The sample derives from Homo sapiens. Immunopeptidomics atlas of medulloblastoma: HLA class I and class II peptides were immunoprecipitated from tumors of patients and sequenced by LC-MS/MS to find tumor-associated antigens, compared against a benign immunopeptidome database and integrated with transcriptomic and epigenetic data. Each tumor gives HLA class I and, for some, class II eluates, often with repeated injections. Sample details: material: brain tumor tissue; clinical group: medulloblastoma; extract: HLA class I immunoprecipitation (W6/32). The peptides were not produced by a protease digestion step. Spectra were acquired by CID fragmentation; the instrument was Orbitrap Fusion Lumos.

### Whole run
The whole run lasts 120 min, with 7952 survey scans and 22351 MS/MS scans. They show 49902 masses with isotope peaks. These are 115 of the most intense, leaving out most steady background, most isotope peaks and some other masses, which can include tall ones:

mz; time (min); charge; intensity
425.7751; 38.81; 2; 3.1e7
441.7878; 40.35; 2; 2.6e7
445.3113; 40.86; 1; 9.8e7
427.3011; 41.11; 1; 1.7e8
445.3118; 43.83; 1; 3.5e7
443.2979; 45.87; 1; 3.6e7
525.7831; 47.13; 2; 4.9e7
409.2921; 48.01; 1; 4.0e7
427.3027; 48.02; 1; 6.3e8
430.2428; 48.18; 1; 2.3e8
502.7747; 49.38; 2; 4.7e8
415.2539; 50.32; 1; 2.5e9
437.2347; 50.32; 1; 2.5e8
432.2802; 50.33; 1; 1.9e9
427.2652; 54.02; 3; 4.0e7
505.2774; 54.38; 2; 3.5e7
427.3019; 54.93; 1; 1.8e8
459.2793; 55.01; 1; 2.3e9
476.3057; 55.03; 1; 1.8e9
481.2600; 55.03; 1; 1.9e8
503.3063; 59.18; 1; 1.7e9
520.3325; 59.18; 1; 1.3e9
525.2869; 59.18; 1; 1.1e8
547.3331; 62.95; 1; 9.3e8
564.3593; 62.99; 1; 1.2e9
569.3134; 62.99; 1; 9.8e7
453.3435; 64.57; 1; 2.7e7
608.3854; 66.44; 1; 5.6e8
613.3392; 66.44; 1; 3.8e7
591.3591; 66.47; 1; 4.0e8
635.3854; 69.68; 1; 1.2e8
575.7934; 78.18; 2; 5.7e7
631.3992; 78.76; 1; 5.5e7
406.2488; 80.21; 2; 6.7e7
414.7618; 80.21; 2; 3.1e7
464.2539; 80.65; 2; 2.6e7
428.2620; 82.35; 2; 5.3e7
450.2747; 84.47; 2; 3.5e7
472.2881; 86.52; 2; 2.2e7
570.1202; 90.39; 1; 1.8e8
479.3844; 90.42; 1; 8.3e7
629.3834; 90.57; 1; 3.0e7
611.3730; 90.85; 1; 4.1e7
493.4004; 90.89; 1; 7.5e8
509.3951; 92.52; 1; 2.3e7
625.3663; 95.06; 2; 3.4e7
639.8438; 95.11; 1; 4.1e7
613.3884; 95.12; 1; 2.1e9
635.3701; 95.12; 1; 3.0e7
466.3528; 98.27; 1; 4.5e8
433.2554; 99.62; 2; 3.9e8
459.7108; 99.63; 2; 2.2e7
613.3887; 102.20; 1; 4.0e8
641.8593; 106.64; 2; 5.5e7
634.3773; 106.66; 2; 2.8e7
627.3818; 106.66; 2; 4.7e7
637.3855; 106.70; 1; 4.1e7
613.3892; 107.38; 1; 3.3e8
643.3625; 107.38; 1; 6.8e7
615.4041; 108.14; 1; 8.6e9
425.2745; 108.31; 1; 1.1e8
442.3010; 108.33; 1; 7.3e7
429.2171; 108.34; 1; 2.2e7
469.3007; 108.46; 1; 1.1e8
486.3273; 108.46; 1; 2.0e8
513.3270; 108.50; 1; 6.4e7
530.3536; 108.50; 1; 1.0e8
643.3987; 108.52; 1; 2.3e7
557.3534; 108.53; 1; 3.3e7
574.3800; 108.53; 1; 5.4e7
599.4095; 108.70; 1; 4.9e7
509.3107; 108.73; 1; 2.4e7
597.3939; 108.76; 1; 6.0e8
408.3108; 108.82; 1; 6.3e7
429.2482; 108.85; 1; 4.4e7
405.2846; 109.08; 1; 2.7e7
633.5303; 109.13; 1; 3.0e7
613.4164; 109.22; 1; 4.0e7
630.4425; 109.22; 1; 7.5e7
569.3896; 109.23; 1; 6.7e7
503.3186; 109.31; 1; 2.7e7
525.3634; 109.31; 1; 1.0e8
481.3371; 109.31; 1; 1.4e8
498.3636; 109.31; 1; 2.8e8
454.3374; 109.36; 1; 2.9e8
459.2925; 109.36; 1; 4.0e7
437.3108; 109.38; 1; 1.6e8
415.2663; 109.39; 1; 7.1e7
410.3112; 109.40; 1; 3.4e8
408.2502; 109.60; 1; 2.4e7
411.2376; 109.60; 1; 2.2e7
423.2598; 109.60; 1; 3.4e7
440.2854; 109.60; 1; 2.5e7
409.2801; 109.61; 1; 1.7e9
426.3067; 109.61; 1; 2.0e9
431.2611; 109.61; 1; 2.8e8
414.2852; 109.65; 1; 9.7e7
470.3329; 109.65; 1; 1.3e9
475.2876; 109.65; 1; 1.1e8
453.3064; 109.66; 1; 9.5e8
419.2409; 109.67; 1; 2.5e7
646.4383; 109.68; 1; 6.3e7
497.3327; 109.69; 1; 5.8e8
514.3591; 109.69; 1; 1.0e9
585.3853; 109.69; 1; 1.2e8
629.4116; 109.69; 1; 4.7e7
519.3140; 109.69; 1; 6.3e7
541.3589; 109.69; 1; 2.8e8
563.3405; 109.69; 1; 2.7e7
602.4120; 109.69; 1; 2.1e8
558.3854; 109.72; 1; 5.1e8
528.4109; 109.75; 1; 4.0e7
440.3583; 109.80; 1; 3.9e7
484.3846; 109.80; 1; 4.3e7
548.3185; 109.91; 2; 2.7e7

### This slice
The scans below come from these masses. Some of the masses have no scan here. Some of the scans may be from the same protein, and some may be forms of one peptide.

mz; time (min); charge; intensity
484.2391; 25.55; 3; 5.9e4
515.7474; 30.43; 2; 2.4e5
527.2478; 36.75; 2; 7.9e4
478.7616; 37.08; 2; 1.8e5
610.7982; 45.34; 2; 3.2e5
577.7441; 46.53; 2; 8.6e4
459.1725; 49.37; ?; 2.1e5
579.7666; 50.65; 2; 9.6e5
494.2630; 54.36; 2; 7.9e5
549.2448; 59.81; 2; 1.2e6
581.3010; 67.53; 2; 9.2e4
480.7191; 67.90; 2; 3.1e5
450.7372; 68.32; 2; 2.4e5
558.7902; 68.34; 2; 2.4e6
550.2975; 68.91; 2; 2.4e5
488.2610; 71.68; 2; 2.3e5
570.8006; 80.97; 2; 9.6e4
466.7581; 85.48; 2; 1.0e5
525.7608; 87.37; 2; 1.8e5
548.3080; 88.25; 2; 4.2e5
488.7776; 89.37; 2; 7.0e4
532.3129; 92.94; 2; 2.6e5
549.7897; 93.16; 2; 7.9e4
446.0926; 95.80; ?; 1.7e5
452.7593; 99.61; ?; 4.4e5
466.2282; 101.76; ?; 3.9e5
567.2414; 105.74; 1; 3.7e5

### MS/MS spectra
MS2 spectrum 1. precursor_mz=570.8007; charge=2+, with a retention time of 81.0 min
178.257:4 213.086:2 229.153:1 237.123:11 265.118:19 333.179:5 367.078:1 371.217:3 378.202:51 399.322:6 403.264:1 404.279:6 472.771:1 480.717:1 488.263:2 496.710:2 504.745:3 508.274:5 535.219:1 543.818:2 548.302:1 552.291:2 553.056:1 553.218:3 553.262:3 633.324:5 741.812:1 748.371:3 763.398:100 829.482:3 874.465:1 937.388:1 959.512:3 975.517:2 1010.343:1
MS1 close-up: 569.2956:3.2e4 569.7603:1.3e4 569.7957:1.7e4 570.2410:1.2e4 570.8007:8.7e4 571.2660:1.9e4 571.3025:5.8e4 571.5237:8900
Peak assignments: 237.123 a(2), 265.118 b(2), 378.202 b(3), 508.274 y(4), 633.324 b(6), 763.398 y(7), 874.465 b(8), 975.517 b(9)
Proposed sequence: TYIPGTQITF, 99%
Source protein: Nuclear receptor corepressor 1 (NCOR1, O75376)

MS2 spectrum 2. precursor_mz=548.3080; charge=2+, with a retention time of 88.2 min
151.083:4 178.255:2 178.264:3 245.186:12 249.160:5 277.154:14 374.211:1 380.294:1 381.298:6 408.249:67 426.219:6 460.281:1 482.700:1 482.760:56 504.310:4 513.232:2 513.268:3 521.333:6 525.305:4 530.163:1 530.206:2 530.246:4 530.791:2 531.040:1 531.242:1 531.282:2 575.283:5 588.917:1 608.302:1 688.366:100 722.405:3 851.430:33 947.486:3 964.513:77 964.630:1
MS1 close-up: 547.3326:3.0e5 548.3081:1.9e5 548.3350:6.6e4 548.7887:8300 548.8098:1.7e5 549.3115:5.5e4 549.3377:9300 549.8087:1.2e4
Peak assignments: 245.186 y(2), 249.160 internal YI-CO, 277.154 internal YI, 374.211 b(3), 408.249 y(3), 521.333 y(4), 575.283 b(5), 688.366 b(6), 722.405 y(6), 851.430 b(7), 947.486 b(8)-NH3, 964.513 b(8)
Proposed sequence: PYISNIYLI, 99%
Source protein: Procollagen-lysine,2-oxoglutarate 5-dioxygenase 1 (PLOD1, Q02809)

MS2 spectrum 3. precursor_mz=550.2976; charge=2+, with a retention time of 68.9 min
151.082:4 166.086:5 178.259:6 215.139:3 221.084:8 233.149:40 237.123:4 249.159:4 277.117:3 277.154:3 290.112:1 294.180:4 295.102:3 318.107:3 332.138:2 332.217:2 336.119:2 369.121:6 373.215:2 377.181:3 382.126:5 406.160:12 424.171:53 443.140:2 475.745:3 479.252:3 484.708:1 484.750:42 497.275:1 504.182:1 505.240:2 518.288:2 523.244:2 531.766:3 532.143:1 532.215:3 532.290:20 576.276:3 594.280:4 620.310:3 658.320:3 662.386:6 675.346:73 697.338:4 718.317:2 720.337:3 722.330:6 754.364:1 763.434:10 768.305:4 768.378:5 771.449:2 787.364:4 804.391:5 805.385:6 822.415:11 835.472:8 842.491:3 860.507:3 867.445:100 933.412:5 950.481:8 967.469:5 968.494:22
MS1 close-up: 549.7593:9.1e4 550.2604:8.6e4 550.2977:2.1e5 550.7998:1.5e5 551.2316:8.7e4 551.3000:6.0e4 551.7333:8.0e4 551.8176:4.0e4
Peak assignments: 215.139 y(2)-H2O, 233.149 y(2), 332.217 y(3), 697.338 b(6), 768.378 b(7), 867.445 b(8), 950.481 b(9)-H2O, 968.494 b(9)
Proposed sequence: LPVEEEAVTL, 99%
Source protein: 182 kDa tankyrase-1-binding protein (TNKS1BP1, Q9C0C2)
Likely also present: NYVQAVEEF/2 at m/z 549.76, with 166.086 y(1), 377.181 b(3), 424.171 y(3), 505.240 b(4), 576.276 b(5), 594.280 y(5), 675.346 b(6), 722.330 y(6), 804.391 b(7)

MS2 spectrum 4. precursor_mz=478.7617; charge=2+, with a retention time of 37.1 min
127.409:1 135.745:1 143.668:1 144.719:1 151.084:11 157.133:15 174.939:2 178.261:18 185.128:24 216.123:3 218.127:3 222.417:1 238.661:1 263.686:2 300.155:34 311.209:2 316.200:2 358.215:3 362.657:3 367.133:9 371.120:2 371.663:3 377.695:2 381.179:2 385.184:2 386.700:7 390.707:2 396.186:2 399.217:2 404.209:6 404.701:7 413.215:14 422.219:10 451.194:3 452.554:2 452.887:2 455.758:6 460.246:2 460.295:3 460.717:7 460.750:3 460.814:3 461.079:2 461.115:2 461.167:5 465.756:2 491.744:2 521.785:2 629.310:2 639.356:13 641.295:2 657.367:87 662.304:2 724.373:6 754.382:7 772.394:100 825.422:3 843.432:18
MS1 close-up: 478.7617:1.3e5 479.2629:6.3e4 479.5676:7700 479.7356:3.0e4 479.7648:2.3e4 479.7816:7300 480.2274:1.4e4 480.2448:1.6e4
Peak assignments: 157.133 a(2), 185.128 b(2), 300.155 b(3), 377.695 y(7)-H2O++, 386.700 y(7)++, 404.209 y(4), 404.701 b(8)-NH3++, 413.215 b(8)++, 422.219 y(8)++, 639.356 y(6)-H2O, 657.367 y(6), 724.373 b(7), 754.382 y(7)-H2O, 772.394 y(7), 825.422 b(8), 843.432 y(8)
Proposed sequence: IADPRGNTL, 99%
Source protein: Endoplasmin (HSP90B1, P14625)

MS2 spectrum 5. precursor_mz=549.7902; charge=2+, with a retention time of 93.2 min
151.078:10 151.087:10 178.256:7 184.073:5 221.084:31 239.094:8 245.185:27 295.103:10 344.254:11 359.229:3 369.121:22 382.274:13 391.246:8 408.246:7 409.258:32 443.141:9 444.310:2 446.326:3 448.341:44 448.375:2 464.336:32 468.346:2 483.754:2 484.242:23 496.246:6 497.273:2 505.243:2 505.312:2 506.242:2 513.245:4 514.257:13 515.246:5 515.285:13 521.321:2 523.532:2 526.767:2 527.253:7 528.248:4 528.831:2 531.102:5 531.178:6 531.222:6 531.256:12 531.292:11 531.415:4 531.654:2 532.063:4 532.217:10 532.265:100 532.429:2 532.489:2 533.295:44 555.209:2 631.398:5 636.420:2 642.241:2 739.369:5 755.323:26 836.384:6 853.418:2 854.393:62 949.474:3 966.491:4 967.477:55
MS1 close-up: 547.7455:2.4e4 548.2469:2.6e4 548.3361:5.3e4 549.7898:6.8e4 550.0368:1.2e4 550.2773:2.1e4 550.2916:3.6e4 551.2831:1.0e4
Peak assignments: 245.185 y(2), 344.254 y(3), 555.209 b(4), 642.241 b(5), 755.323 b(6), 836.384 b(7)-H2O, 854.393 b(7), 949.474 b(8)-H2O, 967.477 b(8)
Proposed sequence: YFDESLVLL, 99%
Source protein: Galactose-3-O-sulfotransferase 4 (GAL3ST4, Q96RP7) (or a close relative)

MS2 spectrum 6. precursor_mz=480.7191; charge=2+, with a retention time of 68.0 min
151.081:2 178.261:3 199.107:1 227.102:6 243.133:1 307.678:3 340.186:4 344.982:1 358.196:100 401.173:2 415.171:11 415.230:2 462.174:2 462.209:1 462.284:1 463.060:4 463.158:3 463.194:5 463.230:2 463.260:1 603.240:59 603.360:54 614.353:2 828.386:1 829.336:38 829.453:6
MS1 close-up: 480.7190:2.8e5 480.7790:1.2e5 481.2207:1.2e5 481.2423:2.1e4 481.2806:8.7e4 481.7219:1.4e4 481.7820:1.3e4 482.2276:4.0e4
Peak assignments: 199.107 internal PE-CO, 227.102 internal PE, 243.133 y(2)-H2O, 340.186 y(3)-H2O, 358.196 y(3), 603.240 b(5), 828.386 y(7)-NH3, 829.336 b(7)
Proposed sequence: DPDFQPEL, 85%
Source protein: Thioredoxin-like protein 1 (TXNL1, O43396)

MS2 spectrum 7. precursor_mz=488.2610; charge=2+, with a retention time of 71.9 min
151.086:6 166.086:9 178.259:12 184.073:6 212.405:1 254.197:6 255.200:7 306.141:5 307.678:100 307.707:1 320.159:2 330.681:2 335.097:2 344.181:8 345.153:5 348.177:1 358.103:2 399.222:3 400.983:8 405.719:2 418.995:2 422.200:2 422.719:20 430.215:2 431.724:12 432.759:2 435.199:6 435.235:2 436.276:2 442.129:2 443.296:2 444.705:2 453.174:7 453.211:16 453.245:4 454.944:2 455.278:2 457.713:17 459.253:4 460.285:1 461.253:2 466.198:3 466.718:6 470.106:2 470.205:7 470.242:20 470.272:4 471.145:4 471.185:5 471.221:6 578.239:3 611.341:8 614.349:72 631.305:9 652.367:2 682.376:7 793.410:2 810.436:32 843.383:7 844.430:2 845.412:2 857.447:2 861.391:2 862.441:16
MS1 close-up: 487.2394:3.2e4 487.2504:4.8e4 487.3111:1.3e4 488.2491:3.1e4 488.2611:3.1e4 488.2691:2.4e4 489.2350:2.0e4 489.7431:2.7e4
Peak assignments: 166.086 y(1), 611.341 b(6), 682.376 b(7), 793.410 b(8)-NH3, 810.436 b(8), 845.412 y(8)-NH3
Proposed sequence: LPTADIAQF, 99%
Source protein: ADP-ribosylation factor GTPase-activating protein 2 (ARFGAP2, Q8N6H7)

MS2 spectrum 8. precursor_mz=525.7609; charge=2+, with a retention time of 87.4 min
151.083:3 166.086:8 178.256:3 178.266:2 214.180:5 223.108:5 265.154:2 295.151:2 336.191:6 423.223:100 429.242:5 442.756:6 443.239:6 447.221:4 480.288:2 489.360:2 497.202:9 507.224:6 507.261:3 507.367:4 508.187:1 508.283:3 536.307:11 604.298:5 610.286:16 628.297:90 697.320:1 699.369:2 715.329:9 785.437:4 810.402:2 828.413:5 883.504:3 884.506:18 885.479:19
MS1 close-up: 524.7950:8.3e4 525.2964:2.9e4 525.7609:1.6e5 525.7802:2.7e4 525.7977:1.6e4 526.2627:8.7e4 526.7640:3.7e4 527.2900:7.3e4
Peak assignments: 166.086 y(1), 223.108 y(2), 336.191 y(3), 423.223 y(4), 497.202 b(4)-H2O, 536.307 y(5), 610.286 b(5)-H2O, 628.297 b(5), 697.320 b(6)-H2O, 699.369 y(6), 715.329 b(6), 810.402 b(7)-H2O, 828.413 b(7)
Proposed sequence: SYTYLSLGF, 99%
Source protein: Ferritin light chain (FTL, P02792)

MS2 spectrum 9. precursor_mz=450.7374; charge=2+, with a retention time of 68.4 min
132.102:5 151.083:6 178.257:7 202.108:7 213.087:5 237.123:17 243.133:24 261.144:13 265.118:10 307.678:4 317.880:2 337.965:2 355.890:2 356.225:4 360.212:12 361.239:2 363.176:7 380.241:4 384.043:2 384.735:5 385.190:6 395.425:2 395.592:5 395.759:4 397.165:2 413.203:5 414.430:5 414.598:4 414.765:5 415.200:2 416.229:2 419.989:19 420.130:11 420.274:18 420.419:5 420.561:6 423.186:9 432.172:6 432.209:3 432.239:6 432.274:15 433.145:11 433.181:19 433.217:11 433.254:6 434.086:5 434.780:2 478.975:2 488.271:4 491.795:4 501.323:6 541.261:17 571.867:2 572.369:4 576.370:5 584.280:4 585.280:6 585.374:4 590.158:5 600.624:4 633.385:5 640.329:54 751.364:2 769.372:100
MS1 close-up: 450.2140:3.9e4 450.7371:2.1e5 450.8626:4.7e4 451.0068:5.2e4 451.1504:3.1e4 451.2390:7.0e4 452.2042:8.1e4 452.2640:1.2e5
Peak assignments: 132.102 y(1), 243.133 y(2)-H2O, 261.144 y(2), 360.212 y(3), 413.203 b(4), 488.271 y(4), 541.261 b(5), 640.329 b(6), 751.364 b(7)-H2O, 769.372 b(7)
Proposed sequence: DVPTQVEL, 45%; or SPDLGAVEL, 30%
More than one sequence is compatible with the scan.

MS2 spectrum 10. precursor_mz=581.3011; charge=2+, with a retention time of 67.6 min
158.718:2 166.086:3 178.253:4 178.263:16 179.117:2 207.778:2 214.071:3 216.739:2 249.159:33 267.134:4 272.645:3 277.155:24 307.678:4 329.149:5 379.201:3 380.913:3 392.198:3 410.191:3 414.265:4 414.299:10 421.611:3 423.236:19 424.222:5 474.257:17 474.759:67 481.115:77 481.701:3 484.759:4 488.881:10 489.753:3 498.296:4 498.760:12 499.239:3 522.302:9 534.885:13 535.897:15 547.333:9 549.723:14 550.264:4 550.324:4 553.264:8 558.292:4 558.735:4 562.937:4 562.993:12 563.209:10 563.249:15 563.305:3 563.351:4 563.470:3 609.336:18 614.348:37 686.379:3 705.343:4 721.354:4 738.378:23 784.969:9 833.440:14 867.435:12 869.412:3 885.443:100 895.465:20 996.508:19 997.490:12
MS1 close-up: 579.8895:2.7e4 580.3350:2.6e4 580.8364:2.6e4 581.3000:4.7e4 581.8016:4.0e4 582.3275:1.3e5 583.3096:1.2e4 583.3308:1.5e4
Peak assignments: 166.086 y(1), 249.159 a(2), 267.134 y(2), 277.155 b(2), 423.236 y(3), 424.222 b(3), 489.753 b(8)-H2O++, 498.760 b(8)++, 522.302 y(4), 553.264 b(4), 609.336 y(5), 721.354 b(6)-H2O, 738.378 y(6), 867.435 y(7)-H2O, 885.443 y(7), 895.465 b(7), 996.508 b(8)
Proposed sequence: LYFESVRTF, 99%
Source protein: Protein lifeguard 4 (TMBIM4, Q9HC24)

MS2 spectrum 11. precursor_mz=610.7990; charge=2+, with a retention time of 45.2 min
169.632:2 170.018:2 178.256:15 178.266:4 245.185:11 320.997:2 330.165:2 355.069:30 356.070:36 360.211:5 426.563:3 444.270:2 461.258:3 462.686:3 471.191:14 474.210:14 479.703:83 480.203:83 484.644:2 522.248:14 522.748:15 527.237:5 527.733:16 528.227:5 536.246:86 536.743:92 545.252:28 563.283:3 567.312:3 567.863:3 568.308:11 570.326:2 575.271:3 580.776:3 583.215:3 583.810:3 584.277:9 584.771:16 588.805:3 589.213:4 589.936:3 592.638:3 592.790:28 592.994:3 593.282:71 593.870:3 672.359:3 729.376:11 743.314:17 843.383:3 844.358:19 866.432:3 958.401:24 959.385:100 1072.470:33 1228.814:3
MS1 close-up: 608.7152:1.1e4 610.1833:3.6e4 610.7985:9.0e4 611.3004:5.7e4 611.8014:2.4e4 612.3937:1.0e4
Peak assignments: 245.185 y(2), 330.165 internal TDL, 360.211 y(3), 461.258 y(4), 474.210 b(4)-H2O, 479.703 b(9)-H2O++, 480.203 b(9)-H2O++ M+1, 536.246 b(10)-H2O++, 536.743 b(10)-H2O++ M+1, 545.252 b(10)++, 672.359 y(6), 729.376 y(7), 743.314 b(7)-NH3, 844.358 b(8)-NH3, 866.432 y(8), 958.401 b(9)-H2O, 959.385 b(9)-NH3, 1072.470 b(10)-NH3
Proposed sequence: QPEHGPNTDLL, 99%
Source protein: ADP-ribosylation factor GTPase-activating protein 2 (ARFGAP2, Q8N6H7)

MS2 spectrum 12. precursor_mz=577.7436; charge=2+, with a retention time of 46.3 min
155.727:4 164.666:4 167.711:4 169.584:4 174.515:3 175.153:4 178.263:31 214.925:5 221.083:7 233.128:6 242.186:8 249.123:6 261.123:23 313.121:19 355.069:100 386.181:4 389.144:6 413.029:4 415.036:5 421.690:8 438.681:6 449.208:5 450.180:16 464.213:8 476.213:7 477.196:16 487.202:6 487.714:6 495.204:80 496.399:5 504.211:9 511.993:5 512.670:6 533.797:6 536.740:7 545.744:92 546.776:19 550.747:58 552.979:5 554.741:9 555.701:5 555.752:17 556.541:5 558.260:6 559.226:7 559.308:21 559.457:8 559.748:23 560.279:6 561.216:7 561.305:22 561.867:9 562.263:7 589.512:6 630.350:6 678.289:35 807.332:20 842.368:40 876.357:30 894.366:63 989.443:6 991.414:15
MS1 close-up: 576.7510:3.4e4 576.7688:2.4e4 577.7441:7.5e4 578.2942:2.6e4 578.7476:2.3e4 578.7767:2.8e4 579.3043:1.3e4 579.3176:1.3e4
Peak assignments: 233.128 a(2), 249.123 y(2)-CH4SO, 261.123 b(2), 313.121 y(2), 386.181 y(3)-CH4SO, 421.690 b(7)++, 438.681 y(7)-H2O++, 450.180 y(3), 477.196 b(4), 487.202 y(8)-H2O++, 495.204 b(8)++, 545.744 prec-CH4SO++, 558.260 b(5)-H2O, 561.216 y(4)-H2O, 678.289 y(5), 807.332 y(6), 842.368 b(7), 876.357 y(7)-H2O, 894.366 y(7), 991.414 y(8)
Proposed sequence: YPSEVEHM[Oxidation]F, 99%
Source protein: Placenta growth factor (PGF, P49763)

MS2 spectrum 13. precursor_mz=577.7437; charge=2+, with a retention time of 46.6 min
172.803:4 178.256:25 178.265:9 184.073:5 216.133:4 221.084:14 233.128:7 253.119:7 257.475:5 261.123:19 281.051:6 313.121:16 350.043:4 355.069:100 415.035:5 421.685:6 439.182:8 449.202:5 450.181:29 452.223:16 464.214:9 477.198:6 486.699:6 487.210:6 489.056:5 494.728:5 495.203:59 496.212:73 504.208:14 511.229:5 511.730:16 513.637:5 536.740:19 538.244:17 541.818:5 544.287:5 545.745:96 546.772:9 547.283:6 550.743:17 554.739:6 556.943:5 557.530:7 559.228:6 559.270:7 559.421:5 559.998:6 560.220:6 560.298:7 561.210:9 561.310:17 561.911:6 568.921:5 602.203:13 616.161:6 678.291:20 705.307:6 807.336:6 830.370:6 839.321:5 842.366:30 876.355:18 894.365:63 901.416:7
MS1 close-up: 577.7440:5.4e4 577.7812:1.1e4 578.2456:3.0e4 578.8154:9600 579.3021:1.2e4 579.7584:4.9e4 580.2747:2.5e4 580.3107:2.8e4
The same precursor as scan 12 and at about the same time. Shared peaks include that scan's b(7), b(7)++, b(8)++, y(2), y(3), y(5), y(6) and y(7).
Peak assignments: 233.128 a(2), 261.123 b(2), 313.121 y(2), 421.685 b(7)++, 449.202 a(4), 450.181 y(3), 464.214 y(8)-CH4SO++, 477.198 b(4), 487.210 y(8)-H2O++, 495.203 b(8)++, 496.212 y(8)++, 545.745 prec-CH4SO++, 561.210 y(4)-H2O, 678.291 y(5), 705.307 b(6), 807.336 y(6), 830.370 y(7)-CH4SO, 842.366 b(7), 876.355 y(7)-H2O, 894.365 y(7)
Proposed sequence: YPSEVEHM[Oxidation]F, 99%
Source protein: Placenta growth factor (PGF, P49763)

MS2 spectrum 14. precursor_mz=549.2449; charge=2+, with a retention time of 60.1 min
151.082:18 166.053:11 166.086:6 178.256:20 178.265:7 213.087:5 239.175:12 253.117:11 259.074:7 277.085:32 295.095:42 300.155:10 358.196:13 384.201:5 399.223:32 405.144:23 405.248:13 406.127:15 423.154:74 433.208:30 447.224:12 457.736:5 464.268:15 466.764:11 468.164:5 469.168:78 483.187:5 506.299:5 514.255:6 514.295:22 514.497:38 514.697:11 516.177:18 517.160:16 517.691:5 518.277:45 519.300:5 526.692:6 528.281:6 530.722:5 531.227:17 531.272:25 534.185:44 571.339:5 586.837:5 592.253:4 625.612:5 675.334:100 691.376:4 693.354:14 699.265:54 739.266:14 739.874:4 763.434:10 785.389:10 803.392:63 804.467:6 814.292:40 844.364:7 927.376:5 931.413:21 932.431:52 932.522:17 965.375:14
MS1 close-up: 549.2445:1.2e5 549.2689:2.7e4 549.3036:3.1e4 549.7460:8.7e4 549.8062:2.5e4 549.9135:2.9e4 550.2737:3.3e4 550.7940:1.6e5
Peak assignments: 166.053 y(1), 277.085 y(2)-H2O, 295.095 y(2), 300.155 internal ALD, 399.223 b(4), 405.144 y(3)-H2O, 406.127 y(3)-NH3, 423.154 y(3), 447.224 internal ALDF, 528.281 b(5)-H2O, 534.185 y(4)-H2O, 675.334 b(6), 699.265 y(5), 785.389 b(7)-H2O, 803.392 b(7), 814.292 y(6), 927.376 y(7), 932.431 b(8)
Proposed sequence: VALDFEQEM[Oxidation], 99%
Source protein: Actin, cytoplasmic 2 (ACTG1, P63261) (or a close relative)

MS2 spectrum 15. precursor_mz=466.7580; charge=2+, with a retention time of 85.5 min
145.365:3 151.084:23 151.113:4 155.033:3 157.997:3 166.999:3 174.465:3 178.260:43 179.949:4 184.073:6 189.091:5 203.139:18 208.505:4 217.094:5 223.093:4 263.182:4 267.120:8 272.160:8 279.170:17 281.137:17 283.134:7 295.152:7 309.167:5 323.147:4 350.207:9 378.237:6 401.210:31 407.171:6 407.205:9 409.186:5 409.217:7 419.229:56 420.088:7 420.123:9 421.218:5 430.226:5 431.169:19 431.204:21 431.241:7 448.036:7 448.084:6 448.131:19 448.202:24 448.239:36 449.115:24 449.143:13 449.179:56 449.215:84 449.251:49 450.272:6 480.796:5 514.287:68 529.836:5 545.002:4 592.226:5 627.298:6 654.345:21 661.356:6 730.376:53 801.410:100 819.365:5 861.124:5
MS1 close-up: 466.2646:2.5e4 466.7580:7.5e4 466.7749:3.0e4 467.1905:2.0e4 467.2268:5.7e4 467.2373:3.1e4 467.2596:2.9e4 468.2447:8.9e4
Peak assignments: 203.139 y(2), 272.160 b(3), 419.229 b(4), 514.287 y(5), 661.356 y(6), 730.376 b(7), 801.410 b(8)
Proposed sequence: SAIFPDVAL, 70%; or ASLPVDFAI, 30%
More than one sequence is compatible with the scan.
Source protein: N-lysine methyltransferase SMYD2 (SMYD2, Q9NRG4), if the peptide is right

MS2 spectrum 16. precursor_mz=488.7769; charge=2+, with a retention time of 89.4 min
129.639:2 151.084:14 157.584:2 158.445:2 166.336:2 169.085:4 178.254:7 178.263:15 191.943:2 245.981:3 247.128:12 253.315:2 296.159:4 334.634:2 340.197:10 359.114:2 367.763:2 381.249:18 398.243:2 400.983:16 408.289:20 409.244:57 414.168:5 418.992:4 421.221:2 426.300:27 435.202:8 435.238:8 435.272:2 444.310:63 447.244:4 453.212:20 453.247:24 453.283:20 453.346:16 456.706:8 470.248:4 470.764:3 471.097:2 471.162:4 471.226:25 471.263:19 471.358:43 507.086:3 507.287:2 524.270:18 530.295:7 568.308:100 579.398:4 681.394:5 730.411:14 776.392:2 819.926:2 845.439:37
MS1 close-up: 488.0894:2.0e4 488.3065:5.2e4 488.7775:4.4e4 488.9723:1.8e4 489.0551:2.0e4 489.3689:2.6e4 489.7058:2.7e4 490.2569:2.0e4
Peak assignments: 296.159 b(3), 340.197 y(3), 381.249 a(4), 409.244 b(4), 435.272 y(4)-H2O, 453.283 y(4), 524.270 b(5), 568.308 y(5), 681.394 y(6)
Proposed sequence: [Gln->pyro-Glu]-QALLDLHAL, 99%
Source protein: Ferritin light chain (FTL, P02792)
Likely also present: FPALTSLDL/2 at m/z 488.77, with 247.128 y(2), 447.244 y(4), 530.295 b(5), 730.411 b(7), 845.439 b(8)

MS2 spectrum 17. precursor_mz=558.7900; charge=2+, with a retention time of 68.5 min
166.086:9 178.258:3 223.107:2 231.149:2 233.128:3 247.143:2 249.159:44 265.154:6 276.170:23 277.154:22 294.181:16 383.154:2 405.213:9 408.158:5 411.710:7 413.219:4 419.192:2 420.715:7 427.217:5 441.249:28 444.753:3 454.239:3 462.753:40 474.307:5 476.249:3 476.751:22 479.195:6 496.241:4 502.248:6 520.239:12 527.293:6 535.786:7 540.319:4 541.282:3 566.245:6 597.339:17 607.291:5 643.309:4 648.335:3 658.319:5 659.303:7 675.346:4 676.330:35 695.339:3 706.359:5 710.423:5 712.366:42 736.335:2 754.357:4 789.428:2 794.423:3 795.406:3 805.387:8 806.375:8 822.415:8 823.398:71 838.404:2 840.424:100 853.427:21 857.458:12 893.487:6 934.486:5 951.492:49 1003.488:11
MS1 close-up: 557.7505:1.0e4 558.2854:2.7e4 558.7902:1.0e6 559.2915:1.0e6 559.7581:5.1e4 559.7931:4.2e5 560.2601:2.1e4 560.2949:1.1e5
Peak assignments: 166.086 y(1), 247.143 internal VF, 249.159 a(2), 276.170 y(2)-H2O, 277.154 b(2), 294.181 y(2), 405.213 b(3), 411.710 y(7)-H2O++, 419.192 internal DGVF, 420.715 y(7)++, 441.249 y(3), 476.249 b(8)++, 502.248 y(8)++, 520.239 b(4), 540.319 y(4), 597.339 y(5), 648.335 a(6), 658.319 b(6)-H2O, 659.303 b(6)-NH3, 676.330 b(6), 695.339 y(6)-NH3, 712.366 y(6), 795.406 a(7), 805.387 b(7)-H2O, 806.375 b(7)-NH3, 822.415 y(7)-H2O, 823.398 b(7), 840.424 y(7), 951.492 b(8), 1003.488 y(8)
Proposed sequence: LYQDGVFKF, 99%
Source protein: AKT-interacting protein (AKTIP, Q9H8T0)
Likely also present: PYM[Oxidation]AKFVVF/2 at m/z 559.29, with 265.154 y(2), 408.158 b(3), 479.195 b(4), 607.291 b(5), 710.423 y(6), 754.357 b(6), 853.427 b(7), 857.458 y(7)

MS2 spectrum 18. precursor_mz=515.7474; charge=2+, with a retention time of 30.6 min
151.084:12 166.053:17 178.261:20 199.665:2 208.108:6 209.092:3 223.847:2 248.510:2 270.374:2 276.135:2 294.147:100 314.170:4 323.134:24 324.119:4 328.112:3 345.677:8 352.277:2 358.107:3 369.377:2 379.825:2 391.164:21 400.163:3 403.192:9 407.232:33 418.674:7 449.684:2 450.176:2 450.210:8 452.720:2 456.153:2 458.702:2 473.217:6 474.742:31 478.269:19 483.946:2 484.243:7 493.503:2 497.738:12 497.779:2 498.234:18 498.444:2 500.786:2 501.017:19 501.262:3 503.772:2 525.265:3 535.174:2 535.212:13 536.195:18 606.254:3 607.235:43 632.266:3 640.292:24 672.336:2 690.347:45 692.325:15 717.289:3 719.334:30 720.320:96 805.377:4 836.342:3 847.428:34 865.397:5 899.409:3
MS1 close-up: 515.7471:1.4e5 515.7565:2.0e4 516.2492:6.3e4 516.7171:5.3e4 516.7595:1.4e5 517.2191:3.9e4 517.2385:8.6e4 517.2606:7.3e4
Peak assignments: 166.053 y(1), 208.108 b(2)-H2O, 209.092 b(2)-NH3, 276.135 y(2)-H2O, 294.147 y(2), 323.134 b(3)-H2O, 324.119 b(3)-NH3, 328.112 internal DPD, 345.677 y(6)++, 403.192 y(7)++, 407.232 y(3), 478.269 y(4), 535.212 b(5)-H2O, 536.195 b(5)-NH3, 606.254 b(6)-H2O, 607.235 b(6)-NH3, 672.336 y(6)-H2O, 690.347 y(6), 719.334 b(7)-H2O, 720.320 b(7)-NH3, 805.377 y(7), 847.428 b(8)-H2O
Proposed sequence: QPDPDAIKM[Oxidation], 99%
Source protein: CUGBP Elav-like family member 2 (CELF2, O95319)
Likely also present: VVDPNDPQM[Oxidation]/2 at m/z 515.73, with 314.170 b(3), 391.164 y(3), 525.265 b(5), 640.292 b(6), 717.289 y(6)

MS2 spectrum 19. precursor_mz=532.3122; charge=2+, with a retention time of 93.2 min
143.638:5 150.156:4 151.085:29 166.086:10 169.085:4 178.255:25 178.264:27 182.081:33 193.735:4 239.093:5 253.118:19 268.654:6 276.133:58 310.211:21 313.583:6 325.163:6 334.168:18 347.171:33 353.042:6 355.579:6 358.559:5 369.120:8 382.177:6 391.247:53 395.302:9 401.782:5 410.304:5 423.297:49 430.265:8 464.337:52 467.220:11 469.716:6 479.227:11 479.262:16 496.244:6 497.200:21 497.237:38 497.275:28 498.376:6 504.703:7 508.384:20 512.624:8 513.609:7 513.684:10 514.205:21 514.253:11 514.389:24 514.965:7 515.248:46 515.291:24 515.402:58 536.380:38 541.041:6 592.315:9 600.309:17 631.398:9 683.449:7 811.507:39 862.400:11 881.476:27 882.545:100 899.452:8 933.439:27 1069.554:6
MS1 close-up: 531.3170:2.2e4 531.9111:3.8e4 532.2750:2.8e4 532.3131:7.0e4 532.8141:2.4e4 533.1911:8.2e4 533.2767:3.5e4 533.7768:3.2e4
Peak assignments: 182.081 y(1), 253.118 y(2), 310.211 b(3), 347.171 internal FQA, 395.302 a(4), 423.297 b(4), 508.384 a(5), 536.380 b(5), 683.449 b(6), 811.507 b(7), 882.545 b(8)
Proposed sequence: IPVLIFQAY, 99%
Source protein: Interferon-induced transmembrane protein 3 (IFITM3, Q01628)

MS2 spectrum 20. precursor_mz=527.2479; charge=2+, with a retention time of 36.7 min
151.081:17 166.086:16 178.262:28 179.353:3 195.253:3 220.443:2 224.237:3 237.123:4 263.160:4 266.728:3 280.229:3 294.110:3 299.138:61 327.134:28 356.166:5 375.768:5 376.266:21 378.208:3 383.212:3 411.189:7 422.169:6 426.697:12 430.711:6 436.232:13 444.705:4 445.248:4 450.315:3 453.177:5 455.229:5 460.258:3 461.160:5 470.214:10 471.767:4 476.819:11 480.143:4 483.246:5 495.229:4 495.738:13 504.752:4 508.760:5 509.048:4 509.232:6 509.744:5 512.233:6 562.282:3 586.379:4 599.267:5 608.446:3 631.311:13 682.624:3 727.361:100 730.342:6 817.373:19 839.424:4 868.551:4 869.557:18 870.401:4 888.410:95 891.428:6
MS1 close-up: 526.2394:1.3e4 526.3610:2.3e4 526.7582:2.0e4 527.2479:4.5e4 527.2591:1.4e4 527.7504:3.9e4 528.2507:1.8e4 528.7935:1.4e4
Peak assignments: 166.086 y(1), 237.123 y(2), 299.138 a(2), 327.134 b(2), 411.189 y(4), 444.705 b(8)++, 455.229 b(3), 512.233 y(5), 599.267 y(6), 727.361 y(7), 730.342 b(6), 817.373 b(7), 870.401 b(8)-H2O, 888.410 b(8)
Proposed sequence: YYKSTSSAF, 99%
Source protein: Galactose-3-O-sulfotransferase 4 (GAL3ST4, Q96RP7)

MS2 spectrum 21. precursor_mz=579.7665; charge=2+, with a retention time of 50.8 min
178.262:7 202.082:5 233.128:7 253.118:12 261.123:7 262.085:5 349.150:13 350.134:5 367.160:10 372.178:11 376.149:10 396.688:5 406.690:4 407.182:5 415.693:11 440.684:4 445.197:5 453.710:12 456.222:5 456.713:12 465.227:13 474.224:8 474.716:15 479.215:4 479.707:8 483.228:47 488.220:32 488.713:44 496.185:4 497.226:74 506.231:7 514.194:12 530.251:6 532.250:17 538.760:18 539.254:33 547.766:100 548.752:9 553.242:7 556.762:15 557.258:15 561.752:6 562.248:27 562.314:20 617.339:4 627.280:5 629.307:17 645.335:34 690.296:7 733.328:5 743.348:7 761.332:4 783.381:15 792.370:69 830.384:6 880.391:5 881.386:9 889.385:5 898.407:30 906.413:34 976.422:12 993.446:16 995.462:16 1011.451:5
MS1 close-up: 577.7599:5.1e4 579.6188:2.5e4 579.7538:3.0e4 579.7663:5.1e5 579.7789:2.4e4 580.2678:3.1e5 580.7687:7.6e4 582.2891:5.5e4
Peak assignments: 202.082 internal NS, 233.128 a(2), 253.118 y(2), 261.123 b(2), 262.085 internal M[Oxidation]N, 349.150 y(3)-H2O, 350.134 y(3)-NH3, 367.160 y(3), 376.149 b(3), 396.688 b(6)++, 445.197 b(7)-NH3++, 453.710 b(7)++, 488.220 b(8)-H2O++, 488.713 b(8)-NH3++, 496.185 y(4)-H2O, 497.226 b(8)++, 514.194 y(4), 532.250 b(4), 547.766 prec-CH4SO++, 617.339 a(5), 627.280 y(5), 629.307 internal PDRIM[Oxidation], 645.335 b(5), 743.348 internal PDRIM[Oxidation]N, 783.381 y(6), 792.370 b(6), 880.391 y(7)-H2O, 881.386 y(7)-NH3, 889.385 b(7)-NH3, 898.407 y(7), 906.413 b(7), 976.422 b(8)-NH3, 993.446 b(8), 995.462 y(8)
Proposed sequence: YPDRIM[Oxidation]NSF, 99%
Source protein: Tubulin beta-1 chain (TUBB1, Q9H4B7)

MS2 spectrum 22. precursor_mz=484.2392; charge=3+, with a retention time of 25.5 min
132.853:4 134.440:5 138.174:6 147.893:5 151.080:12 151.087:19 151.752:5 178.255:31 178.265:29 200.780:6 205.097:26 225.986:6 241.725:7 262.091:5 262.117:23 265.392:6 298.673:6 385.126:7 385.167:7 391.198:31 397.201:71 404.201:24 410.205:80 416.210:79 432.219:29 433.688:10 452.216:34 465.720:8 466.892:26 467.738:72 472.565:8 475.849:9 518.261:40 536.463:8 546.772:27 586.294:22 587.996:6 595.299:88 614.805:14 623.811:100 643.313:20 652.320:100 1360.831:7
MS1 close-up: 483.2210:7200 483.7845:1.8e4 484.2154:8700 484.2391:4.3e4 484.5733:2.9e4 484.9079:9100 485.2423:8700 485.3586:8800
Peak assignments: nothing assigned
Proposed sequence: none found

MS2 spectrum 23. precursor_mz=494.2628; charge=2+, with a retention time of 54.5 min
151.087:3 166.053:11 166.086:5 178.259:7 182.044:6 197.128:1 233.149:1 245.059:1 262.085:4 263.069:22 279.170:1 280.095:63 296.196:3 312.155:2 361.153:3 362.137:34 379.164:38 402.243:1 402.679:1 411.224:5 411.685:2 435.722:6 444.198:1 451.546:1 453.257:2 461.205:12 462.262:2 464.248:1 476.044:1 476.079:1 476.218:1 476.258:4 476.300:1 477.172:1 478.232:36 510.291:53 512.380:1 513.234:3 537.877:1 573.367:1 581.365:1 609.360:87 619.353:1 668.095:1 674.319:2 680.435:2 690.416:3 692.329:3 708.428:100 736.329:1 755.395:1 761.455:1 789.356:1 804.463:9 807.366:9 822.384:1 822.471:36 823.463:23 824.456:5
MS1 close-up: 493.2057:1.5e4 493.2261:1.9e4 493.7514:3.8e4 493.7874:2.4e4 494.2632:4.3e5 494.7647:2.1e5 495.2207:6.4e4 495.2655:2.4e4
Peak assignments: 166.053 y(1), 197.128 b(2), 262.085 y(2)-H2O, 263.069 y(2)-NH3, 280.095 y(2), 296.196 b(3), 312.155 internal PVD, 361.153 y(3)-H2O, 362.137 y(3)-NH3, 379.164 y(3), 411.224 b(4), 461.205 y(4)-NH3, 462.262 prec-CH4SO++, 478.232 y(4), 510.291 b(5), 581.365 a(6), 609.360 b(6), 674.319 y(6)-H2O, 680.435 a(7), 690.416 b(7)-H2O, 692.329 y(6), 708.428 b(7), 804.463 b(8)-H2O, 822.471 b(8)
Proposed sequence: VPVDVVVNM[Oxidation], 99%
Source protein: Fatty acyl-CoA reductase 1 (FAR1, Q8WVX9)

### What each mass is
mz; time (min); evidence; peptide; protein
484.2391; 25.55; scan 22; unknown; -
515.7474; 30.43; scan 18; QPDPDAIKM[Oxidation]; CELF2
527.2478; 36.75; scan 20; YYKSTSSAF; GAL3ST4
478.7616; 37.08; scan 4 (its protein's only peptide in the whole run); IADPRGNTL; HSP90B1 (rests on one peptide)
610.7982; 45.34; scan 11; QPEHGPNTDLL; ARFGAP2
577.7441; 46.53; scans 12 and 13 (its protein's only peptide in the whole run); YPSEVEHM[Oxidation]F; PGF (rests on one peptide)
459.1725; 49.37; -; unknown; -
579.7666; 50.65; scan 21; YPDRIM[Oxidation]NSF; TUBB1
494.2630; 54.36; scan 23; VPVDVVVNM[Oxidation]; FAR1
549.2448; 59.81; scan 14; VALDFEQEM[Oxidation]; ACTG1 (or a close relative)
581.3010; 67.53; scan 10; LYFESVRTF; TMBIM4
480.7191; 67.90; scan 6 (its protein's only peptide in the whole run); DPDFQPEL; TXNL1 (rests on one peptide)
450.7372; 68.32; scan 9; DVPTQVEL (only a guess); -
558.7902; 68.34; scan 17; LYQDGVFKF; AKTIP
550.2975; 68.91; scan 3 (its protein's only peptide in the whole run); LPVEEEAVTL; TNKS1BP1 (rests on one peptide)
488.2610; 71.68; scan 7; LPTADIAQF; ARFGAP2
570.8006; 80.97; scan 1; TYIPGTQITF; NCOR1
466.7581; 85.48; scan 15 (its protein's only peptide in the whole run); SAIFPDVAL (uncertain); SMYD2, if the peptide is right (rests on one peptide)
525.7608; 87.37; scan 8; SYTYLSLGF; FTL
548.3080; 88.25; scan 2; PYISNIYLI; PLOD1
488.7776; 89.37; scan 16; [Gln->pyro-Glu]-QALLDLHAL; FTL
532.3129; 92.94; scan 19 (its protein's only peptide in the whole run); IPVLIFQAY; IFITM3 (rests on one peptide)
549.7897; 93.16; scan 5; YFDESLVLL; GAL3ST4 (or a close relative)
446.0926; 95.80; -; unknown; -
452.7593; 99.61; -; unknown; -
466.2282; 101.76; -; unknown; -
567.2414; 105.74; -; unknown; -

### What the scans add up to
- Scans 5 and 20: 2 peptides of Galactose-3-O-sulfotransferase 4 (GAL3ST4, Q96RP7). These scans cover residues 171-179 and 306-314 of its 486 residues. 1 of the peptides could also come from a close relative.
- Scans 7 and 11: 2 peptides of ADP-ribosylation factor GTPase-activating protein 2 (ARFGAP2, Q8N6H7). These scans cover residues 188-198 and 484-492 of its 521 residues.
- Scans 8 and 16: 2 peptides of Ferritin light chain (FTL, P02792). These scans cover residues 28-36 and 109-117 of its 175 residues.